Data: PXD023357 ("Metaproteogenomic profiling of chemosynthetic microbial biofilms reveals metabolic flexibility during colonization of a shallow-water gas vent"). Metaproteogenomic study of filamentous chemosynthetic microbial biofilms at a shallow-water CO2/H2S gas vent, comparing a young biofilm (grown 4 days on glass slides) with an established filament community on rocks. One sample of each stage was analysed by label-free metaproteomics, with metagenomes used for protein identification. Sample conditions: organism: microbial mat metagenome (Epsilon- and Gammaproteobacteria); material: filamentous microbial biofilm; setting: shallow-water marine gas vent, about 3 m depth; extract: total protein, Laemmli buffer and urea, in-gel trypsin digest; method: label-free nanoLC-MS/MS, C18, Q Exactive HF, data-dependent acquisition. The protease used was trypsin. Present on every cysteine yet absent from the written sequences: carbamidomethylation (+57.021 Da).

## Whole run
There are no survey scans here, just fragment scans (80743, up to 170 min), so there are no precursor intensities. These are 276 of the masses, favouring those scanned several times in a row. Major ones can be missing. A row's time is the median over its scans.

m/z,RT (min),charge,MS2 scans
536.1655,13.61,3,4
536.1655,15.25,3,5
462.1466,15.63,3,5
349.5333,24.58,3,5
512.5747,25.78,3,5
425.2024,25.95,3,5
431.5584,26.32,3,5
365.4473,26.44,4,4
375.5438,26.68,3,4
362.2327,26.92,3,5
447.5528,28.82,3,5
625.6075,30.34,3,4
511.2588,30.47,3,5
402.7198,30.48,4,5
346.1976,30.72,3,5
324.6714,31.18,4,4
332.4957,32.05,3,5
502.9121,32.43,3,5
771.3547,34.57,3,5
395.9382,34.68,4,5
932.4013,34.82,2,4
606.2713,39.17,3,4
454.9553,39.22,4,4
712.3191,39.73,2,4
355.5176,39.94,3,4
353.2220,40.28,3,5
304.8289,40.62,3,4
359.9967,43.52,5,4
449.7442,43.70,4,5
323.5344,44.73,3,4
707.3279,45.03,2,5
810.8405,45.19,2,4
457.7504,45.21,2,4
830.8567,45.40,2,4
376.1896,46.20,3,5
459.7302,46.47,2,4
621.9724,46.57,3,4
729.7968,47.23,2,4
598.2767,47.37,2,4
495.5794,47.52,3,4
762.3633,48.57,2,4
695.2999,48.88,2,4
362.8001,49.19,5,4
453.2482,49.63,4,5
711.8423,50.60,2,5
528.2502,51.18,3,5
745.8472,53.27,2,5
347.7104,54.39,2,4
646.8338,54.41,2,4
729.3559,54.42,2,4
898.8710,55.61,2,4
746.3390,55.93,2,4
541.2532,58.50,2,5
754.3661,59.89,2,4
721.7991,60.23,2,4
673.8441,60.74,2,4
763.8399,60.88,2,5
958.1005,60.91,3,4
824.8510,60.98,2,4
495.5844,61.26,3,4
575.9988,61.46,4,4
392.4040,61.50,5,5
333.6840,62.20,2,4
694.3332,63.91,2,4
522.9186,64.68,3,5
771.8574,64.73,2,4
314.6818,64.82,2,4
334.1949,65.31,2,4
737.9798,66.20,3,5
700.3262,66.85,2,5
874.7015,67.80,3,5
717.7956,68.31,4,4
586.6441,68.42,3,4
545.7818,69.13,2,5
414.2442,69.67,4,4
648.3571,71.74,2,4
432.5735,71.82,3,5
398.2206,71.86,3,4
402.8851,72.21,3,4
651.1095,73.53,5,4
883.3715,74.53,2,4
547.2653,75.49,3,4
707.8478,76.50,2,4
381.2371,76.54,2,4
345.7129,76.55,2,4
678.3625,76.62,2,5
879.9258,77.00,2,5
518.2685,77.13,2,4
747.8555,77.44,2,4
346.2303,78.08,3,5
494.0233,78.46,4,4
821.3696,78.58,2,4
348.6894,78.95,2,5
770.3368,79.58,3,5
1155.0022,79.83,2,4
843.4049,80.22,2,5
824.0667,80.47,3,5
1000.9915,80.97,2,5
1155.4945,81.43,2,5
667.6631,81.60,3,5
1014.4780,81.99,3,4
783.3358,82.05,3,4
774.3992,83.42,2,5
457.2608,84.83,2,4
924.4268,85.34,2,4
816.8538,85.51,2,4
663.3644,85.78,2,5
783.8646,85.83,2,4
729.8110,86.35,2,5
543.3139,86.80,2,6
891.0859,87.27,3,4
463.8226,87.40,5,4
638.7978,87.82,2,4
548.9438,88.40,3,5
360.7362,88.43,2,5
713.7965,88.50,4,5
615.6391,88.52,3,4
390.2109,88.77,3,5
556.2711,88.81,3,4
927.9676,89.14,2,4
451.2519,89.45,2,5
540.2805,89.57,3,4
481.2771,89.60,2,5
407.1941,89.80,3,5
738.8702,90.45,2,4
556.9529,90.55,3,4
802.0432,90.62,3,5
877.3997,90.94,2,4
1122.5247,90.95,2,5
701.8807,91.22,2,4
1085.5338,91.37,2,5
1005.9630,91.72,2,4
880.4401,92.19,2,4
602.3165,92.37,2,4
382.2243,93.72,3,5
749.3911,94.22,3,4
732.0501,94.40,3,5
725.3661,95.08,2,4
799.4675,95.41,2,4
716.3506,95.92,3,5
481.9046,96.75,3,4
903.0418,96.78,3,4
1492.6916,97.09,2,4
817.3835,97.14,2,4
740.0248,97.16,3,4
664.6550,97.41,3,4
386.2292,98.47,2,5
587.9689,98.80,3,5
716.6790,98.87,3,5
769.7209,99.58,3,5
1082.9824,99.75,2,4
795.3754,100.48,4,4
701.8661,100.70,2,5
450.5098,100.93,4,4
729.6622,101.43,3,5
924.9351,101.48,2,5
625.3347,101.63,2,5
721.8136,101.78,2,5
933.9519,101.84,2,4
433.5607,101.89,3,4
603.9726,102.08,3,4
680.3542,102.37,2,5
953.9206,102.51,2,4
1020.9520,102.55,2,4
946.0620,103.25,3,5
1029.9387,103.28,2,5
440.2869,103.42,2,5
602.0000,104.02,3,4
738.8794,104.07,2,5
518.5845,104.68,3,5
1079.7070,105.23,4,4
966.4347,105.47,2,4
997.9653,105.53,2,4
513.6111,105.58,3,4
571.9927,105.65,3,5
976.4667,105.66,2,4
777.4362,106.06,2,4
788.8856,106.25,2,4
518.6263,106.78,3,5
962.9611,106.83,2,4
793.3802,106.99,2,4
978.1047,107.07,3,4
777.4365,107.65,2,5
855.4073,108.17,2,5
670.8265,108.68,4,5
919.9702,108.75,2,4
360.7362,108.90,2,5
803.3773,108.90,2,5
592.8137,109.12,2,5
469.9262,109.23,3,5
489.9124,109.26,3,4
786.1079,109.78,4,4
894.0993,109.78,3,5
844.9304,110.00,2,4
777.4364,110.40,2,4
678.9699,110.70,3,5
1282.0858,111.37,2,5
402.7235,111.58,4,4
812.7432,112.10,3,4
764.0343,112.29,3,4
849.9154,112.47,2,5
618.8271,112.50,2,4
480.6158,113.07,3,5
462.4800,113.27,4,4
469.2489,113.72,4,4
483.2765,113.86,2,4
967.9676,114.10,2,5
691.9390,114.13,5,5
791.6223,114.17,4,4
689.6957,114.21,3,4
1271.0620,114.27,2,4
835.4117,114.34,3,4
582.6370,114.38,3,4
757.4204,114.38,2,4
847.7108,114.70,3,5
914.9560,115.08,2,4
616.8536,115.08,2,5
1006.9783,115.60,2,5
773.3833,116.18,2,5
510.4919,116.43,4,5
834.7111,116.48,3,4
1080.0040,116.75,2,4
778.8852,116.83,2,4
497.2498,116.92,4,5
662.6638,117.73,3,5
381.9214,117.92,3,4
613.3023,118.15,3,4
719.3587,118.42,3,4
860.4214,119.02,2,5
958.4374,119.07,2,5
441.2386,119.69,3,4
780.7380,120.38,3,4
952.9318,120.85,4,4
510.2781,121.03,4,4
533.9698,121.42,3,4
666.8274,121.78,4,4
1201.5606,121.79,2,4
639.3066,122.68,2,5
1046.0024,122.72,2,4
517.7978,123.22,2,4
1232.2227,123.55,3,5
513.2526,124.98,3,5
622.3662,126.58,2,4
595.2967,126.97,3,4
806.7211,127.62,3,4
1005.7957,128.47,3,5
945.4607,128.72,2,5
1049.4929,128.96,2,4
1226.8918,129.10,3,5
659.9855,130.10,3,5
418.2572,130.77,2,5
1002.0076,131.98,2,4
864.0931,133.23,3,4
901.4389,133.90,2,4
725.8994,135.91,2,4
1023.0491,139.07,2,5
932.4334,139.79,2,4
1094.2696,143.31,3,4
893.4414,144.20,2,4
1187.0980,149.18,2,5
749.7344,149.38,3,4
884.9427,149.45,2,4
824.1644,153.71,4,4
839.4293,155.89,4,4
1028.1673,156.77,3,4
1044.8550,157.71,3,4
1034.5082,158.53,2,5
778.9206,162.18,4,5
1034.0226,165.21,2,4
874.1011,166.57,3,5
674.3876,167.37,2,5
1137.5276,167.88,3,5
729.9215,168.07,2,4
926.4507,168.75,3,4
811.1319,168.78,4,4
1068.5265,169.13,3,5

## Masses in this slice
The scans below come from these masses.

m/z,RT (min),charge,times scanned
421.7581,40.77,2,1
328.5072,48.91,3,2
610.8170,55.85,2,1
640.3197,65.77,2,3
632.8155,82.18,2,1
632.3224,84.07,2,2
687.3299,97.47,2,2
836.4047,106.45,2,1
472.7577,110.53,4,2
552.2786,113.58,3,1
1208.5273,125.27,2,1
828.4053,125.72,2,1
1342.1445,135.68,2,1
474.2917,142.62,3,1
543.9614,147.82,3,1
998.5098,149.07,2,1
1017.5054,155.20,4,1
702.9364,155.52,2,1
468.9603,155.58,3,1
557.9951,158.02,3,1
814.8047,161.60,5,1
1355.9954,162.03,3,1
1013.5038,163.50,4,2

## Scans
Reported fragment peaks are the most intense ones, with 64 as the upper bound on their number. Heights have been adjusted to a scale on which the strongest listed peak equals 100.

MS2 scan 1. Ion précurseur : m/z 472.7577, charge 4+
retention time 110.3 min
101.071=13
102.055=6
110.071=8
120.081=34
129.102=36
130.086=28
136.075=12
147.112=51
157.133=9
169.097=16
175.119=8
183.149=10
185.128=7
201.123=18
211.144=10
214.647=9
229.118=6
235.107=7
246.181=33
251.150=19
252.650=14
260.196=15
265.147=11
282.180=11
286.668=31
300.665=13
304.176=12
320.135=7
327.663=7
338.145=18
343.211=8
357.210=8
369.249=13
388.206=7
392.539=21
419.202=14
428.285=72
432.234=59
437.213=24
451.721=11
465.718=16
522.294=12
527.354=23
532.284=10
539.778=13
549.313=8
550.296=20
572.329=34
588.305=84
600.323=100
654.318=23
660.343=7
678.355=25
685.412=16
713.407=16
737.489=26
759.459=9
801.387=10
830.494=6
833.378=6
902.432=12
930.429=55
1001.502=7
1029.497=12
Sequence: not identified
A peptide near this m/z would explain some peaks: EAHVIQPLVPALK [z=3] - y1 147.112, y2 260.196, b3 338.145, y4 428.285, b4 437.213, y5 527.354, b5 550.296, b6 678.355, y7 737.489

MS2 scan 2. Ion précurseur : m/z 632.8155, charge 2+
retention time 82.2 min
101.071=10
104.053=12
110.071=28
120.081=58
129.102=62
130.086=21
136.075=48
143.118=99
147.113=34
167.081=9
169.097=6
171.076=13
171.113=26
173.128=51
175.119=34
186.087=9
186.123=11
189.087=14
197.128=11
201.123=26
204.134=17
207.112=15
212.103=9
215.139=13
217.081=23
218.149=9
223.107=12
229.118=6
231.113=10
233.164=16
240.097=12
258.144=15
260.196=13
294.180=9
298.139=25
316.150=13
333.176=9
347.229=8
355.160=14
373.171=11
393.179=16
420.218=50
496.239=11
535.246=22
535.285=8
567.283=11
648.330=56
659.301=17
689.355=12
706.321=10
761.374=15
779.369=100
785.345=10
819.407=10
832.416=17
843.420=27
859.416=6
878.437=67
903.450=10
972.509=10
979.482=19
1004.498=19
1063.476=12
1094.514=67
Sequence: GIN(+0.98)TVMLDTGSR
Estimated confidence: 99%
Assignments:
175.119 y1
420.218 y4
535.246 y5
648.330 y6
779.369 y7
878.437 y8
979.482 y9
1094.514 y10
171.113 b2
143.118 a2
258.144 a3
173.128 TV-CO internal
189.087 N(+0.98)T-CO internal
201.123 TV internal
217.081 N(+0.98)T internal
229.118 IN(+0.98) internal
298.139 N(+0.98)TV-H2O internal
316.150 N(+0.98)TV internal
104.053 immonium M

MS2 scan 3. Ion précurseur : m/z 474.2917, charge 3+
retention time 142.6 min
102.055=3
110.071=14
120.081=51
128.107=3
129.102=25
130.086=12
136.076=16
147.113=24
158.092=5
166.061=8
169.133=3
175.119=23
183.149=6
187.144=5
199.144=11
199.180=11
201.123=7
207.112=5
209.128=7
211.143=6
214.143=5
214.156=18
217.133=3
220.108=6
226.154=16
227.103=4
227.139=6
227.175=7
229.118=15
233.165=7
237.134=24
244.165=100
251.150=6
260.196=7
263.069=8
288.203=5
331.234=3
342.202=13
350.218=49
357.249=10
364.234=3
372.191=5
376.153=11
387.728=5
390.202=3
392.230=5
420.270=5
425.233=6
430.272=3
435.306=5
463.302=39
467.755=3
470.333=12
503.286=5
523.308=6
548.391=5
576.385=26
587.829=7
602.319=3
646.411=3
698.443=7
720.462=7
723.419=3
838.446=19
Sequence: VHLIIM(+15.99)DLLIPK
Estimated confidence: 99%
Assignments:
147.113 y1
244.165 y2
357.249 y3
470.333 y4
698.443 y6
237.134 b2
350.218 b3
463.302 b4
576.385 b5
723.419 b6
838.446 b7
129.102 y1-H2O
130.086 y1-NH3
226.154 y2-H2O
227.139 y2-NH3
435.306 a4
548.391 a5
183.149 IP-CO internal
199.180 LI-CO internal
201.123 DL-CO internal
211.143 IP internal
227.175 LI internal
229.118 DL internal
251.150 HL internal
263.069 M(+15.99)D internal
342.202 DLL internal
364.234 HLI internal
376.153 IM(+15.99)D internal
110.071 immonium H

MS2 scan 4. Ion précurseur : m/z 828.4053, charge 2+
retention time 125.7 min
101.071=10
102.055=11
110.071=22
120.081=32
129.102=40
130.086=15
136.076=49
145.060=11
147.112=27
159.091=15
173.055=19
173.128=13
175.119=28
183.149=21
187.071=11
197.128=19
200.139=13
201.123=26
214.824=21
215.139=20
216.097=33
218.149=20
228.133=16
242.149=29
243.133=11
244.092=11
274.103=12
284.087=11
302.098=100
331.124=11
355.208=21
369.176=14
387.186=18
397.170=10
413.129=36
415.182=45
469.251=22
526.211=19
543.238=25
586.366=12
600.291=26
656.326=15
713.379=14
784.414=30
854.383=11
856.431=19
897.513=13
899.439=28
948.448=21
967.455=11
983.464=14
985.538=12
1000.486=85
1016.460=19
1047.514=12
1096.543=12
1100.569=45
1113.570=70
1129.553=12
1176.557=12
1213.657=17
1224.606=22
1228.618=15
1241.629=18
Sequence: N(+0.98)GELQITDALMNHAK
Estimated confidence: 98%
Assignments:
147.112 y1
218.149 y2
355.208 y3
469.251 y4
600.291 y5
713.379 y6
784.414 y7
899.439 y8
1000.486 y9
1113.570 y10
1241.629 y11
173.055 b2
302.098 b3
415.182 b4
543.238 b5
656.326 b6
129.102 y1-H2O
130.086 y1-NH3
200.139 y2-H2O
201.123 y2-NH3
983.464 y9-NH3
1096.543 y10-NH3
1224.606 y11-NH3
284.087 b3-H2O
397.170 b4-H2O
526.211 b5-NH3
854.383 b8-H2O
145.060 a2
274.103 a3
387.186 a4
187.071 GE internal
197.128 IT-H2O internal
215.139 IT internal
242.149 LQ internal
243.133 EL internal
101.071 immonium Q
102.055 immonium E
110.071 immonium H

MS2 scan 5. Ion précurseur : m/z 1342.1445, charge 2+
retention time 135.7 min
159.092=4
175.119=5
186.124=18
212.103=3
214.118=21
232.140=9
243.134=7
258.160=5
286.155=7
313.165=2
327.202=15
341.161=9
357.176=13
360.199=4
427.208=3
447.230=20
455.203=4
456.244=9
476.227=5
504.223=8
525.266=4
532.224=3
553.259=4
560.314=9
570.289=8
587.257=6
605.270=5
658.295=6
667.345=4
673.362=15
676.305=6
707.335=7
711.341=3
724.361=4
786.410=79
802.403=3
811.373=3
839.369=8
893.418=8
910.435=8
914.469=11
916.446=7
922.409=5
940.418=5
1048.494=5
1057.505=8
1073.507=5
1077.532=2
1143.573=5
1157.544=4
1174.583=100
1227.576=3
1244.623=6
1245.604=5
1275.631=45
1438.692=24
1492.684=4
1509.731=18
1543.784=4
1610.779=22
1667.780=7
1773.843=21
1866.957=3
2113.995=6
Sequence: NVLENPGWYTAYTPYQPEISQGR
Estimated confidence: 99%
Assignments:
175.119 y1
232.140 y2
360.199 y3
447.230 y4
560.314 y5
786.410 y7
914.469 y8
1077.532 y9
1174.583 y10
1275.631 y11
1438.692 y12
1509.731 y13
1610.779 y14
1773.843 y15
2113.995 y18
1057.505 y18++
214.118 b2
327.202 b3
456.244 b4
570.289 b5
667.345 b6
724.361 b7
910.435 b8
1073.507 b9
711.341 y12-NH3++
1048.494 y18-H2O++
553.259 b5-NH3
707.335 b7-NH3
893.418 b8-NH3
1227.576 b11-H2O
1492.684 b13-NH3
186.124 a2
212.103 NP internal
243.134 LE internal
341.161 PGW internal
357.176 LEN internal
455.203 NPGW internal
504.223 PGWY internal
605.270 PGWYT internal
676.305 PGWYTA internal
159.092 immonium W

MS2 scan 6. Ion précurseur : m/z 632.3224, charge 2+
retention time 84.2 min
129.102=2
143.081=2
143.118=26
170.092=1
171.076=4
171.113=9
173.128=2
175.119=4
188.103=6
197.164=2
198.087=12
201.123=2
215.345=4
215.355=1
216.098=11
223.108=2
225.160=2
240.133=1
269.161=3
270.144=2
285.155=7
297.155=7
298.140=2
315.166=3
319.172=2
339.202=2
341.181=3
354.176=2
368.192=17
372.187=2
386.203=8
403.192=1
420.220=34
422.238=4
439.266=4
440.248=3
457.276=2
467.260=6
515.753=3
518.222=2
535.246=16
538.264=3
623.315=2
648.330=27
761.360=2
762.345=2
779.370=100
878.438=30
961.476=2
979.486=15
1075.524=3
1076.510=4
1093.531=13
Relative to scan 2, the neutral mass is about 0.99 Da lighter. Recurring here: scan 2's b2, y1, y4, y5, y6, y7, y8 and y9. Moved by the same mass: scan 2's y10 to 1093.531.
Sequence: GINTVMLDTGSR
Estimated confidence: 99%
Assignments:
175.119 y1
319.172 y3
420.220 y4
535.246 y5
648.330 y6
779.370 y7
878.438 y8
979.486 y9
1093.531 y10
171.113 b2
285.155 b3
386.203 b4
403.192 y4-NH3
518.222 y5-NH3
761.360 y7-H2O
762.345 y7-NH3
961.476 y9-H2O
1075.524 y10-H2O
1076.510 y10-NH3
538.264 y10-H2O++
368.192 b4-H2O
467.260 b5-H2O
143.118 a2
623.315 precursor-H2O++
173.128 TV-CO internal
188.103 NT-CO internal
198.087 NT-H2O internal
201.123 TV internal
216.098 NT internal
297.155 NTV-H2O internal
315.166 NTV internal

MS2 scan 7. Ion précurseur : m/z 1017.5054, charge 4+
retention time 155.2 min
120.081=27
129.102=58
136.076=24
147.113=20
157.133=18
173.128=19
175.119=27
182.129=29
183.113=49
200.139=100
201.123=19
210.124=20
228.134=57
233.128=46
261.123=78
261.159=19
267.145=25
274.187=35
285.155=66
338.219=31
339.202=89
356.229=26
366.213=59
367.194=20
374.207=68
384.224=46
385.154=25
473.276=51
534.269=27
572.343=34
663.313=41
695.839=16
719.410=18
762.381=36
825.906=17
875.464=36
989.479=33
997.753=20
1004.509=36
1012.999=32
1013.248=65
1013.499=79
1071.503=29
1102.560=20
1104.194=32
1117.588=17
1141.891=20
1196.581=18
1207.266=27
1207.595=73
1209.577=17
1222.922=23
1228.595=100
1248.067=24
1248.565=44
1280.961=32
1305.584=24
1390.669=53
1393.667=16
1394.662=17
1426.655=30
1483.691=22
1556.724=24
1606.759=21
Sequence: QVGVPYIVVFLNKEDQLDDEDKEEM(+15.99)LELVEMEVR
Estimated confidence: 99%
Assignments:
175.119 y1
274.187 y2
534.269 y4
663.313 y5
762.381 y6
875.464 y7
1004.509 y8
1117.588 y9
1393.667 y11
825.906 y13++
1305.584 y21++
1426.655 y23++
1556.724 y25++
1104.194 y27+++
1141.891 y28+++
1228.595 y30+++
228.134 b2
285.155 b3
384.224 b4
210.124 b2-H2O
267.145 b3-H2O
366.213 b4-H2O
367.194 b4-NH3
200.139 a2
356.229 a4
1012.999 precursor-H2O++++
1013.248 precursor-NH3++++
233.128 PY-CO internal
261.123 PY internal
261.159 FL internal
374.207 PYI internal
473.276 VPYI internal
572.343 PYIVV internal
719.410 PYIVVF internal
120.081 immonium F
136.076 immonium Y
1013.499 precursor-NH3++++ iso1
1394.662 y11 iso1

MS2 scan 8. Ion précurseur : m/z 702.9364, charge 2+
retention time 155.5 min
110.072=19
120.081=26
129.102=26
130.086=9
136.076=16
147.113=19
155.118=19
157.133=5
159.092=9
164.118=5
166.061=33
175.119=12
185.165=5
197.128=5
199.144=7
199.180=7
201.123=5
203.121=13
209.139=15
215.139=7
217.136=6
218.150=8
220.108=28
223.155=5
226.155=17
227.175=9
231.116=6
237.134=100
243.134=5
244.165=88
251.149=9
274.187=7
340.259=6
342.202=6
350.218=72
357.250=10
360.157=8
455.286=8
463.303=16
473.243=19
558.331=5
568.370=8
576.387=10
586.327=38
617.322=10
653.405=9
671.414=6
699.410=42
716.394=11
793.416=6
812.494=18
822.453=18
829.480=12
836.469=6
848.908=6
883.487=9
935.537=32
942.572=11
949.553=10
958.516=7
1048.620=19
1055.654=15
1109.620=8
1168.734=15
Relative to scan 3, this peptide measures about 16.00 Da lighter. The peaks in common include that scan's b2, b3, b4, b5, y1, y2 and y3. Moved by the same mass: that scan's b7 to 822.453.
Sequence: VHLIIMDLLIPK
Estimated confidence: 99%
Assignments:
147.113 y1
244.165 y2
357.250 y3
829.480 y7
942.572 y8
1055.654 y9
1168.734 y10
653.405 y11++
237.134 b2
350.218 b3
463.303 b4
576.387 b5
822.453 b7
935.537 b8
1048.620 b9
129.102 y1-H2O
130.086 y1-NH3
226.155 y2-H2O
209.139 a2
199.180 LI-CO internal
223.155 HL-CO internal
227.175 LI internal
251.149 HL internal
340.259 LII internal
342.202 DLL internal
360.157 IMD internal
455.286 DLLI internal
473.243 IIMD internal
110.072 immonium H

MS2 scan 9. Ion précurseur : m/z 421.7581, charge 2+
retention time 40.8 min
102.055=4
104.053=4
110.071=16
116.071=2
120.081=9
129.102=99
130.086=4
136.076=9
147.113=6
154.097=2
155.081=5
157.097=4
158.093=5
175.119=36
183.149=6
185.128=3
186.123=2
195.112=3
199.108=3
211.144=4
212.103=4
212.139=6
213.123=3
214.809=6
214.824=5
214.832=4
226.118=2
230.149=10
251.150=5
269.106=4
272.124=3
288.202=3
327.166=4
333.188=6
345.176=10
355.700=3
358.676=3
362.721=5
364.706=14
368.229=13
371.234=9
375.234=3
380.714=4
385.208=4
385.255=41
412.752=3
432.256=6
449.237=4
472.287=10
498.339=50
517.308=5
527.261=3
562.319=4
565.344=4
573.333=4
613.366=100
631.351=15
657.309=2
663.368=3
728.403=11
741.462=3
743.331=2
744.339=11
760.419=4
Sequence: TKDIPIR
Estimated confidence: 95%
Assignments:
175.119 y1
288.202 y2
385.255 y3
498.339 y4
613.366 y5
741.462 y6
371.234 y6++
230.149 b2
345.176 b3
158.093 y1-NH3
368.229 y3-NH3
362.721 y6-NH3++
212.139 b2-H2O
213.123 b2-NH3
327.166 b3-H2O
412.752 precursor-H2O++
183.149 IP-CO internal
211.144 IP internal

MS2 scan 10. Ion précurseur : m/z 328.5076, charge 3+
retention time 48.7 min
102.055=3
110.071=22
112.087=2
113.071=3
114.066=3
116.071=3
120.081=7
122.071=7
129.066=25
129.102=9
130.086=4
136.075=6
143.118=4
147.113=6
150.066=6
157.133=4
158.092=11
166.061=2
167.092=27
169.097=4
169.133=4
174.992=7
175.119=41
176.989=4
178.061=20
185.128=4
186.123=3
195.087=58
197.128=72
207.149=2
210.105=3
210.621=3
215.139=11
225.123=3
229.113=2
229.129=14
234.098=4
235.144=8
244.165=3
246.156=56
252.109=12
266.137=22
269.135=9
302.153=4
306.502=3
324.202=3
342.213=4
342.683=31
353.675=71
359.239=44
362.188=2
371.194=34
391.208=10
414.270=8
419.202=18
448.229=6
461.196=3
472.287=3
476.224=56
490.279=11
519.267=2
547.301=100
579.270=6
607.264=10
Sequence: EIGHGMLAR
Estimated confidence: 99%
Assignments:
175.119 y1
246.156 y2
359.239 y3
490.279 y4
547.301 y5
342.683 y6++
371.194 y7++
158.092 y1-NH3
229.129 y2-NH3
342.213 y3-NH3
225.123 b2-H2O
419.202 b4-H2O
210.105 b4-H2O++
476.224 b5-H2O
607.264 b6-H2O
102.055 a1
215.139 a2
157.133 LA-CO internal
167.092 GH-CO internal
185.128 LA internal
195.087 GH internal
252.109 GHG internal
302.153 GML internal
110.071 immonium H
112.087 immonium R-NH3

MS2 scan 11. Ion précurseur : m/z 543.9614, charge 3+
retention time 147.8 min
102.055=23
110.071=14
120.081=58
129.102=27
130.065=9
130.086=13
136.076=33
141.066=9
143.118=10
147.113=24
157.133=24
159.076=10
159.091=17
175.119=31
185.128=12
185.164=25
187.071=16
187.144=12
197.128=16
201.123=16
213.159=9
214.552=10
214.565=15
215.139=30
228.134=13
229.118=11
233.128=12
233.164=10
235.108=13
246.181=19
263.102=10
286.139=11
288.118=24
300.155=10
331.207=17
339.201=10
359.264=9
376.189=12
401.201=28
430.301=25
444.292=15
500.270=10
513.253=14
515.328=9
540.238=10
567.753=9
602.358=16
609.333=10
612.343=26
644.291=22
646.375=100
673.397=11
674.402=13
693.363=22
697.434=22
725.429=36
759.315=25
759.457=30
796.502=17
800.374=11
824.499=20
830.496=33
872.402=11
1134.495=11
Sequence: none found

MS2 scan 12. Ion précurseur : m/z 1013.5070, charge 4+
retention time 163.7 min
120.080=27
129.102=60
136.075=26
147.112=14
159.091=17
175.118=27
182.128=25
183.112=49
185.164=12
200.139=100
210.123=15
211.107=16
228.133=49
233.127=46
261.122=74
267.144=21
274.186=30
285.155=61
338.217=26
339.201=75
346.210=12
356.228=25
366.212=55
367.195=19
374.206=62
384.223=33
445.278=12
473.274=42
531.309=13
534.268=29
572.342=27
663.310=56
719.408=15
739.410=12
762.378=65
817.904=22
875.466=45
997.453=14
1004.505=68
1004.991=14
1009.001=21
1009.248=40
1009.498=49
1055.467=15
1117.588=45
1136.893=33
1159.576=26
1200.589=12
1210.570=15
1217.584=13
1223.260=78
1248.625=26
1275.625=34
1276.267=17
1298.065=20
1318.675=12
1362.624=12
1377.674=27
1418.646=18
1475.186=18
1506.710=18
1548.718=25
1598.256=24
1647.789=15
Relative to scan 7, this peptide measures about 15.99 Da lighter. The peaks in common include that scan's y1, y2, y4, y5, y6, y7, y8 and y9. Moved by the same mass, divided by the ion's charge: scan 7's y11 to 1377.674, y13++ to 817.904, y23++ to 1418.646, y25++ to 1548.718, y30+++ to 1223.260.
Sequence: QVGVPYIVVFLNKEDQLDDEDKEEMLELVEMEVR
Estimated confidence: 99%
Assignments:
175.118 y1
274.186 y2
534.268 y4
663.310 y5
762.378 y6
875.466 y7
1004.505 y8
1117.588 y9
1248.625 y10
1377.674 y11
1506.710 y12
817.904 y13++
997.453 y16++
1418.646 y23++
1475.186 y24++
1548.718 y25++
1598.256 y26++
1647.789 y27++
1223.260 y30+++
228.133 b2
285.155 b3
384.223 b4
210.123 b2-H2O
211.107 b2-NH3
267.144 b3-H2O
366.212 b4-H2O
367.195 b4-NH3
739.410 b7-H2O
1200.589 b21-NH3++
200.139 a2
356.228 a4
1009.001 precursor-H2O++++
1009.248 precursor-NH3++++
233.127 PY-CO internal
261.122 PY internal
346.210 VVF internal
374.206 PYI internal
473.274 VPYI internal
572.342 PYIVV internal
719.408 PYIVVF internal
120.080 immonium F
136.075 immonium Y
1009.498 precursor-NH3++++ iso1

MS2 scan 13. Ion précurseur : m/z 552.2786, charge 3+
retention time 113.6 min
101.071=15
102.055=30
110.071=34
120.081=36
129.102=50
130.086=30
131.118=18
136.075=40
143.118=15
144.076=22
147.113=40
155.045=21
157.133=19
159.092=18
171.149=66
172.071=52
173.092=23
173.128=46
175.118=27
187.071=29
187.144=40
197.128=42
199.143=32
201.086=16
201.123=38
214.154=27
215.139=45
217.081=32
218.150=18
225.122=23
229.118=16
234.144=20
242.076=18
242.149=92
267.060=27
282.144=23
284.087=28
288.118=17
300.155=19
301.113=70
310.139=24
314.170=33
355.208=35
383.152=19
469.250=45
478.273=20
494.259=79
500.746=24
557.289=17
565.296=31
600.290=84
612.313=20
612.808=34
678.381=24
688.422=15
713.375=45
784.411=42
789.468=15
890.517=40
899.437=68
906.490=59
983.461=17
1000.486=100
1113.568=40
Against scan 4, the neutral mass is about 0.98 Da lighter. The peaks in common include scan 4's y3, y4, y5, y6, y7, y8, y9 and y10. Shifted by that mass: that scan's b2 to 172.071, b3 to 301.113.
Sequence: NGELQITDALMNHAK
Estimated confidence: 99%
Assignments:
147.113 y1
218.150 y2
355.208 y3
469.250 y4
600.290 y5
713.375 y6
784.411 y7
899.437 y8
1000.486 y9
500.746 y9++
1113.568 y10
557.289 y10++
172.071 b2
301.113 b3
129.102 y1-H2O
130.086 y1-NH3
201.123 y2-NH3
983.461 y9-NH3
612.313 y11-H2O++
612.808 y11-NH3++
155.045 b2-NH3
284.087 b3-NH3
144.076 a2
187.071 GE internal
187.144 IT-CO internal
197.128 IT-H2O internal
214.154 LQ-CO internal
215.139 IT internal
217.081 TD internal
242.149 LQ internal
282.144 GEL-H2O internal
288.118 TDA internal
300.155 GEL internal
101.071 immonium Q
102.055 immonium E
110.071 immonium H

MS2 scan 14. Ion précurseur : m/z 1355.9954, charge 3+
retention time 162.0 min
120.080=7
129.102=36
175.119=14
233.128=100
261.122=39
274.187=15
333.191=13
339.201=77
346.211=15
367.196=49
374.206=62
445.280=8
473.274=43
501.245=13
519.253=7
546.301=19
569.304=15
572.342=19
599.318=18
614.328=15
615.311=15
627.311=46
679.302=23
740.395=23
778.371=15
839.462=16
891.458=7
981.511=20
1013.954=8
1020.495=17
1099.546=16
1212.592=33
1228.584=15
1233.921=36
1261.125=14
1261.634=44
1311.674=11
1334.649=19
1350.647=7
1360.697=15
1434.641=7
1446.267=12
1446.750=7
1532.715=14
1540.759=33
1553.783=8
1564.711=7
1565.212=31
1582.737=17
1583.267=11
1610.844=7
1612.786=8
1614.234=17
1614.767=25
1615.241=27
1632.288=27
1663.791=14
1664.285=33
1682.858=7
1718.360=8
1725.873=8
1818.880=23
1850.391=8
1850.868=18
Sequence: (-17.03)-QVGVPYIVVFLNKEDQLDDEDKEEM(+15.99)LELVEM(+15.99)EVR
Estimated confidence: 90%
Assignments:
175.119 y1
274.187 y2
679.302 y5
778.371 y6
891.458 y7
1020.495 y8
1434.641 y23++
1564.711 y25++
1614.234 y26++
1663.791 y27++
1850.391 y30++
367.196 b4
627.311 b6
740.395 b7
839.462 b8
615.311 y5-CH4SO
1532.715 y25-CH4SO++
339.201 a4
599.318 a6
1334.649 precursor-CH4SO+++
346.211 VVF internal
374.206 PYI internal
473.274 VPYI internal
572.342 PYIVV internal
120.080 immonium F
1664.285 y27++ iso1

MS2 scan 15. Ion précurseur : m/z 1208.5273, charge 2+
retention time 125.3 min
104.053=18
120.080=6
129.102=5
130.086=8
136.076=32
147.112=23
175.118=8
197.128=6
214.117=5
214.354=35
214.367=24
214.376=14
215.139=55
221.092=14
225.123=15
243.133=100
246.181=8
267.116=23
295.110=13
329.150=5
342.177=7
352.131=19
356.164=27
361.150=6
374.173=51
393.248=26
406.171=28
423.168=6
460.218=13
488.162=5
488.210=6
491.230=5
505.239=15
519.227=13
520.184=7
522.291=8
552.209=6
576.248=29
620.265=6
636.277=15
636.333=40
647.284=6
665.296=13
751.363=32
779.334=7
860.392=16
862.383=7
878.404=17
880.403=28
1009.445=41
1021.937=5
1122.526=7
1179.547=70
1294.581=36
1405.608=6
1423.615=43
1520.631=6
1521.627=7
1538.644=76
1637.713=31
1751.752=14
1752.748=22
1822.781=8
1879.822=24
Sequence: EIMYGANVDEDGLEEDNEFVK
Estimated confidence: 99%
Assignments:
147.112 y1
246.181 y2
393.248 y3
522.291 y4
636.333 y5
751.363 y6
880.403 y7
1009.445 y8
1122.526 y9
1179.547 y10
1294.581 y11
1423.615 y12
1538.644 y13
1637.713 y14
1751.752 y15
1822.781 y16
1879.822 y17
1021.937 y18++
243.133 b2
374.173 b3
665.296 b6
779.334 b7
878.404 b8
129.102 y1-H2O
130.086 y1-NH3
862.383 y7-H2O
1405.608 y12-H2O
1520.631 y13-H2O
1521.627 y13-NH3
225.123 b2-H2O
356.164 b3-H2O
519.227 b4-H2O
576.248 b5-H2O
647.284 b6-H2O
860.392 b8-H2O
215.139 a2
214.117 NV internal
221.092 YG internal
267.116 MY-CO internal
295.110 MY internal
342.177 GANV internal
352.131 MYG internal
406.171 YGAN internal
423.168 MYGA internal
488.162 EEDN internal
104.053 immonium M
120.080 immonium F
136.076 immonium Y
1752.748 y15 iso1

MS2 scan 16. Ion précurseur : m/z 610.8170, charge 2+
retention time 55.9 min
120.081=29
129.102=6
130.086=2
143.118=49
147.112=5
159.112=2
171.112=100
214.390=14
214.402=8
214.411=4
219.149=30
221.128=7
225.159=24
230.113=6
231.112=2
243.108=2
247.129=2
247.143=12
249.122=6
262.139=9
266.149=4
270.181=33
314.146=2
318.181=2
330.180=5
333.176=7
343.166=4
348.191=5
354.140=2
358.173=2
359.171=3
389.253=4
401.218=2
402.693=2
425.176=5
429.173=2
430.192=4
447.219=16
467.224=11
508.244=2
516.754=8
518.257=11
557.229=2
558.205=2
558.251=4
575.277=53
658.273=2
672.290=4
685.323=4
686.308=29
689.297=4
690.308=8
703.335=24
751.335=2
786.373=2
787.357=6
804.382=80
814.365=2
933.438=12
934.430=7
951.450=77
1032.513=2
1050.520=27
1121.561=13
Sequence: VAVFTQGANADK
Estimated confidence: 99%
Assignments:
147.112 y1
262.139 y2
333.176 y3
447.219 y4
518.257 y5
575.277 y6
703.335 y7
804.382 y8
402.693 y8++
951.450 y9
1050.520 y10
1121.561 y11
171.112 b2
270.181 b3
129.102 y1-H2O
130.086 y1-NH3
430.192 y4-NH3
558.251 y6-NH3
685.323 y7-H2O
686.308 y7-NH3
343.166 y7-H2O++
786.373 y8-H2O
787.357 y8-NH3
933.438 y9-H2O
934.430 y9-NH3
467.224 y9-H2O++
1032.513 y10-H2O
516.754 y10-H2O++
143.118 a2
219.149 VF-CO internal
221.128 FT-CO internal
230.113 TQ internal
231.112 FT-H2O internal
243.108 GAN internal
247.143 VF internal
249.122 FT internal
314.146 GANA internal
318.181 AVF internal
330.180 VFT-H2O internal
348.191 VFT internal
358.173 TQGA internal
120.081 immonium F

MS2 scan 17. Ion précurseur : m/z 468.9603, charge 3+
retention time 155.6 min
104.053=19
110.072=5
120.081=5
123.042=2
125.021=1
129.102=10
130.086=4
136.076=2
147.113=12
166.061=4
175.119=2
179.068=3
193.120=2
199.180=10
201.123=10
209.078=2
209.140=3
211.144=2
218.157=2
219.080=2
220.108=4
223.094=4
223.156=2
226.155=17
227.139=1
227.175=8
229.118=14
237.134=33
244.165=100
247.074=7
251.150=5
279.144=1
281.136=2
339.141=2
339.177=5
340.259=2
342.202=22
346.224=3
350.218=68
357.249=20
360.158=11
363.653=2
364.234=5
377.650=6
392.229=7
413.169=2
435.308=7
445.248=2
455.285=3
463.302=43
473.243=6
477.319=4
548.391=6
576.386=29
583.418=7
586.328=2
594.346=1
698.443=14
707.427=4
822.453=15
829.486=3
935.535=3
Same neutral mass as scan 8, at another charge and at about the same time. The peaks in common include that scan's b4, b5, b7, b8, y1, y2, y3 and y7.
Sequence: VHLIIMDLLIPK
Estimated confidence: 99%
Assignments:
147.113 y1
244.165 y2
357.249 y3
583.418 y5
698.443 y6
829.486 y7
237.134 b2
350.218 b3
463.302 b4
576.386 b5
707.427 b6
822.453 b7
935.535 b8
129.102 y1-H2O
130.086 y1-NH3
226.155 y2-H2O
227.139 y2-NH3
209.140 a2
435.308 a4
548.391 a5
199.180 LI-CO internal
201.123 DL-CO internal
211.144 IP internal
219.080 MD-CO internal
223.156 HL-CO internal
227.175 LI internal
229.118 DL internal
247.074 MD internal
251.150 HL internal
340.259 LII internal
342.202 DLL internal
360.158 IMD internal
364.234 HLI internal
455.285 DLLI internal
473.243 IIMD internal
477.319 HLII internal
104.053 immonium M
110.072 immonium H

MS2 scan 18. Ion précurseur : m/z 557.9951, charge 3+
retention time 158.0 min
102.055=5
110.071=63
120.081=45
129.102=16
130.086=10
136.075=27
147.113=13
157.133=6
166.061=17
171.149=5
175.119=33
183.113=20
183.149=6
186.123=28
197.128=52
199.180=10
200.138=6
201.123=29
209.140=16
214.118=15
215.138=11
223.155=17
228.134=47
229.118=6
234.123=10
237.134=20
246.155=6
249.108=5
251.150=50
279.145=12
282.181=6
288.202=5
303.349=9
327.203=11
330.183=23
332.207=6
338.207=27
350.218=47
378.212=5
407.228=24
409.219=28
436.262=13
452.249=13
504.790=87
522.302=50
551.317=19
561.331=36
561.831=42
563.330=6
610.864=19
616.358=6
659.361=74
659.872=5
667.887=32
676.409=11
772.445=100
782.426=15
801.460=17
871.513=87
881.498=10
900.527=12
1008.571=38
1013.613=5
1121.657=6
Sequence: (-17.03)-QLLNVLHVIHLYAR
Estimated confidence: 99%
Assignments:
175.119 y1
246.155 y2
409.219 y3
522.302 y4
659.361 y5
330.183 y5++
772.445 y6
871.513 y7
436.262 y7++
1008.571 y8
504.790 y8++
1121.657 y9
561.331 y9++
610.864 y10++
667.887 y11++
338.207 b3
452.249 b4
551.317 b5
801.460 b7
900.527 b8
1013.613 b9
378.212 y6-NH3++
197.128 a2
186.123 NV-CO internal
200.138 LN-CO internal
209.140 HV-CO internal
214.118 NV internal
223.155 LH-CO internal
228.134 LN internal
237.134 HV internal
251.150 LH internal
327.203 LNV internal
350.218 VLH internal
110.071 immonium H
136.075 immonium Y
561.831 y9++ iso1

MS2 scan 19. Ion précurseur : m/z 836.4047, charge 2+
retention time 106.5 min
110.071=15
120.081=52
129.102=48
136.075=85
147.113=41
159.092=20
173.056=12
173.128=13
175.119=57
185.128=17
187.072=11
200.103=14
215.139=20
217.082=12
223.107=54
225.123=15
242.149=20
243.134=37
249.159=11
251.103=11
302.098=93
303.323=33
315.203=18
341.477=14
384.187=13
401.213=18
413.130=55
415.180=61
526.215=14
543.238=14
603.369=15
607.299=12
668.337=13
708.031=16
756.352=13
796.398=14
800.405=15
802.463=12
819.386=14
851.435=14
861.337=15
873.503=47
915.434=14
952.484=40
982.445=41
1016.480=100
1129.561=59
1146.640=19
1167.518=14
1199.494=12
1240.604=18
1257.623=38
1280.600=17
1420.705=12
Against scan 4, this peptide measures about 16.00 Da heavier. Shared peaks include that scan's b2, b3, b4, b5 and y1. Moved by the same mass: scan 4's y7 to 800.405, y8 to 915.434, y9 to 1016.480, y10 to 1129.561, y11 to 1257.623.
Sequence: N(+0.98)GELQITDALM(+15.99)NHAK
Estimated confidence: 95%
Assignments:
147.113 y1
800.405 y7
915.434 y8
1016.480 y9
1129.561 y10
1257.623 y11
173.056 b2
302.098 b3
415.180 b4
543.238 b5
129.102 y1-H2O
851.435 y8-CH4SO
952.484 y9-CH4SO
1240.604 y11-NH3
526.215 b5-NH3
110.071 immonium H

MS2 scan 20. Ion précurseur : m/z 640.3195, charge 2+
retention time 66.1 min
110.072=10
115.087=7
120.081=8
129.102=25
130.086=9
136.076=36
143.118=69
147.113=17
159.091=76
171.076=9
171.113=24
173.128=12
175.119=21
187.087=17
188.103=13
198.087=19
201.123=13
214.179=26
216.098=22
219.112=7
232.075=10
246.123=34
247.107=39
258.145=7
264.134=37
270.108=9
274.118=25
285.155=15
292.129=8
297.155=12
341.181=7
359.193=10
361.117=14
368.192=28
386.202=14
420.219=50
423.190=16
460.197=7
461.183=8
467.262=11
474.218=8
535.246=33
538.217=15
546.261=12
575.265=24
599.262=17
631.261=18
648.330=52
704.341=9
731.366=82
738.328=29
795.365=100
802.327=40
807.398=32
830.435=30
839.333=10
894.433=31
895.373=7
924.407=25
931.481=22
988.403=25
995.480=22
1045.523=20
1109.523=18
Compared with scan 6, this peptide measures about 15.99 Da heavier. Shared peaks include scan 6's b2, b3, b4, y1, y4, y5 and y6. Shifted by that mass: that scan's y7 to 795.365, y8 to 894.433, y9 to 995.480, y10 to 1109.523.
Sequence: GINTVM(+15.99)LDTGSR
Estimated confidence: 99%
Assignments:
175.119 y1
420.219 y4
535.246 y5
648.330 y6
795.365 y7
894.433 y8
995.480 y9
1109.523 y10
171.113 b2
285.155 b3
386.202 b4
731.366 y7-CH4SO
830.435 y8-CH4SO
931.481 y9-CH4SO
1045.523 y10-CH4SO
546.261 y10-H2O++
368.192 b4-H2O
467.262 b5-H2O
143.118 a2

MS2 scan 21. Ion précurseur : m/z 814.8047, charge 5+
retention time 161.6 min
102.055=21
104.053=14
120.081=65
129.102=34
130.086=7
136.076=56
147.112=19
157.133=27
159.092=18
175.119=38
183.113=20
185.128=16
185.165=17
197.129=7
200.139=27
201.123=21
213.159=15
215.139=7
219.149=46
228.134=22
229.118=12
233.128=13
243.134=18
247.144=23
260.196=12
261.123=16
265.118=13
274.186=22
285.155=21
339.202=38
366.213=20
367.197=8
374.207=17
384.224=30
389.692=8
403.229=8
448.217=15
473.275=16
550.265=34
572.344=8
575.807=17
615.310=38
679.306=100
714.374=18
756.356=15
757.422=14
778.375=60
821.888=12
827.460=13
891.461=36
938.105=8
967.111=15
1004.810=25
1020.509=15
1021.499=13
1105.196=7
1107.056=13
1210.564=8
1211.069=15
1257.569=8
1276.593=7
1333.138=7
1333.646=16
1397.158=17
Sequence: QVGVPYIVVFLNKEDQLDDEDKEEMLELVEM(+15.99)EVR with an M+3 precursor
Estimated confidence: 85%
Other contenders: anything else, probability 15%
Assignments:
175.119 y1
274.186 y2
403.229 y3
550.265 y4
679.306 y5
778.375 y6
389.692 y6++
891.461 y7
1020.509 y8
228.134 b2
285.155 b3
384.224 b4
757.422 b7
615.310 y5-CH4SO
714.374 y6-CH4SO
827.460 y7-CH4SO
366.213 b4-H2O
367.197 b4-NH3
200.139 a2
185.165 IV-CO internal
197.129 VP internal
201.123 LD-CO internal
213.159 IV internal
215.139 LE-CO internal
219.149 VF-CO internal
229.118 LD internal
233.128 PY-CO internal
243.134 LE internal
247.144 VF internal
261.123 PY internal
374.207 PYI internal
473.275 VPYI internal
572.344 PYIVV internal
102.055 immonium E
104.053 immonium M
120.081 immonium F
136.076 immonium Y

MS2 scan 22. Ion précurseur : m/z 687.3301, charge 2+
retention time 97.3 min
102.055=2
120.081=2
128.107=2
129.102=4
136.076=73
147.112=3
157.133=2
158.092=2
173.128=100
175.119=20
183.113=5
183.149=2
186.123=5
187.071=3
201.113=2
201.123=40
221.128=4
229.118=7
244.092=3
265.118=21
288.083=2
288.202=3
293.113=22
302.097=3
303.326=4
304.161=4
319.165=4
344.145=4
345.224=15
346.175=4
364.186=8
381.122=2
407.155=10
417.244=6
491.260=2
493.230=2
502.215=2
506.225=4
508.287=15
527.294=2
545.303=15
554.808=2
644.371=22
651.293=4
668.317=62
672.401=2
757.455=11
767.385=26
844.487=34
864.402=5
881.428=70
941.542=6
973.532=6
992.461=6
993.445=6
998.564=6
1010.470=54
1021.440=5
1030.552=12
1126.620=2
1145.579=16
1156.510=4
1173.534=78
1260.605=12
Sequence: SIYENVCYGLR
Estimated confidence: 99%
Assignments:
175.119 y1
288.202 y2
345.224 y3
508.287 y4
668.317 y5
767.385 y6
881.428 y7
1010.470 y8
1173.534 y9
201.123 b2
364.186 b3
493.230 b4
158.092 y1-NH3
491.260 y4-NH3
651.293 y5-NH3
864.402 y7-NH3
992.461 y8-H2O
993.445 y8-NH3
1156.510 y9-NH3
183.113 b2-H2O
346.175 b3-H2O
173.128 a2
244.092 EN internal
265.118 YE-CO internal
293.113 YE internal
381.122 CYG internal
407.155 YEN internal
506.225 YENV internal
102.055 immonium E
136.076 immonium Y

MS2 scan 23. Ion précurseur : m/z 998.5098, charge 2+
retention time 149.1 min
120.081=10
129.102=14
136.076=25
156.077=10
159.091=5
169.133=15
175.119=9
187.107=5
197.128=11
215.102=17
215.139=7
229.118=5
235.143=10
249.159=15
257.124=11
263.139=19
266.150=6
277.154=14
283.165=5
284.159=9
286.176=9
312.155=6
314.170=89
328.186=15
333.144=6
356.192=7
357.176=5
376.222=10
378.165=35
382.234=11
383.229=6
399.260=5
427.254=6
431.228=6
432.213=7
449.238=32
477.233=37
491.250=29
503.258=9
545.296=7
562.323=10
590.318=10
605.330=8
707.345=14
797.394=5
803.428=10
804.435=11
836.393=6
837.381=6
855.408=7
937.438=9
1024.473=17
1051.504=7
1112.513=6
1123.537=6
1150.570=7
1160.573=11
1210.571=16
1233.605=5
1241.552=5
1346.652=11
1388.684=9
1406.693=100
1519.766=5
Sequence: VDVYIPVSVSTEGFFVTH
Estimated confidence: 99%
Assignments:
156.077 y1
257.124 y2
356.192 y3
503.258 y4
707.345 y6
836.393 y7
937.438 y8
1024.473 y9
1123.537 y10
1210.571 y11
1406.693 y13
1519.766 y14
215.102 b2
314.170 b3
477.233 b4
590.318 b5
1388.684 y13-H2O
187.107 a2
286.176 a3
449.238 a4
562.323 a5
169.133 PV-CO internal
197.128 PV internal
235.143 VY-CO internal
249.159 YI-CO internal
263.139 VY internal
266.150 PVS-H2O internal
277.154 YI internal
284.159 PVS internal
376.222 VYI internal
378.165 DVY internal
383.229 PVSV internal
491.250 DVYI internal
120.081 immonium F
136.076 immonium Y

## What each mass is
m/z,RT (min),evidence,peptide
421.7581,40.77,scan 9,TKDIPIR
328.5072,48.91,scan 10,EIGHGMLAR
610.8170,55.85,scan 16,VAVFTQGANADK
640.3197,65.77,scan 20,GINTVM(+15.99)LDTGSR
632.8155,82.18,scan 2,GIN(+0.98)TVMLDTGSR
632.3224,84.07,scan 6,GINTVMLDTGSR
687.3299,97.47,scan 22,SIYENVCYGLR
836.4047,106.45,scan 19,N(+0.98)GELQITDALM(+15.99)NHAK
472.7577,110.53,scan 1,not assigned
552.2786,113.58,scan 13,NGELQITDALMNHAK
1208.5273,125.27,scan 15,EIMYGANVDEDGLEEDNEFVK
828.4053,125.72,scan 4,N(+0.98)GELQITDALMNHAK
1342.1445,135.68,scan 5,NVLENPGWYTAYTPYQPEISQGR
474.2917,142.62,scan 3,VHLIIM(+15.99)DLLIPK
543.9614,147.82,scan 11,not assigned
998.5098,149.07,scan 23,VDVYIPVSVSTEGFFVTH
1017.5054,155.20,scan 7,QVGVPYIVVFLNKEDQLDDEDKEEM(+15.99)LELVEMEVR
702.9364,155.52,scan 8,VHLIIMDLLIPK
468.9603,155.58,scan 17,VHLIIMDLLIPK
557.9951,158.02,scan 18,(-17.03)-QLLNVLHVIHLYAR
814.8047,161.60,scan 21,QVGVPYIVVFLNKEDQLDDEDKEEMLELVEM(+15.99)EVR with an M+3 precursor
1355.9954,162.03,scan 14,(-17.03)-QVGVPYIVVFLNKEDQLDDEDKEEM(+15.99)LELVEM(+15.99)EVR
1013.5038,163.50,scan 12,QVGVPYIVVFLNKEDQLDDEDKEEMLELVEMEVR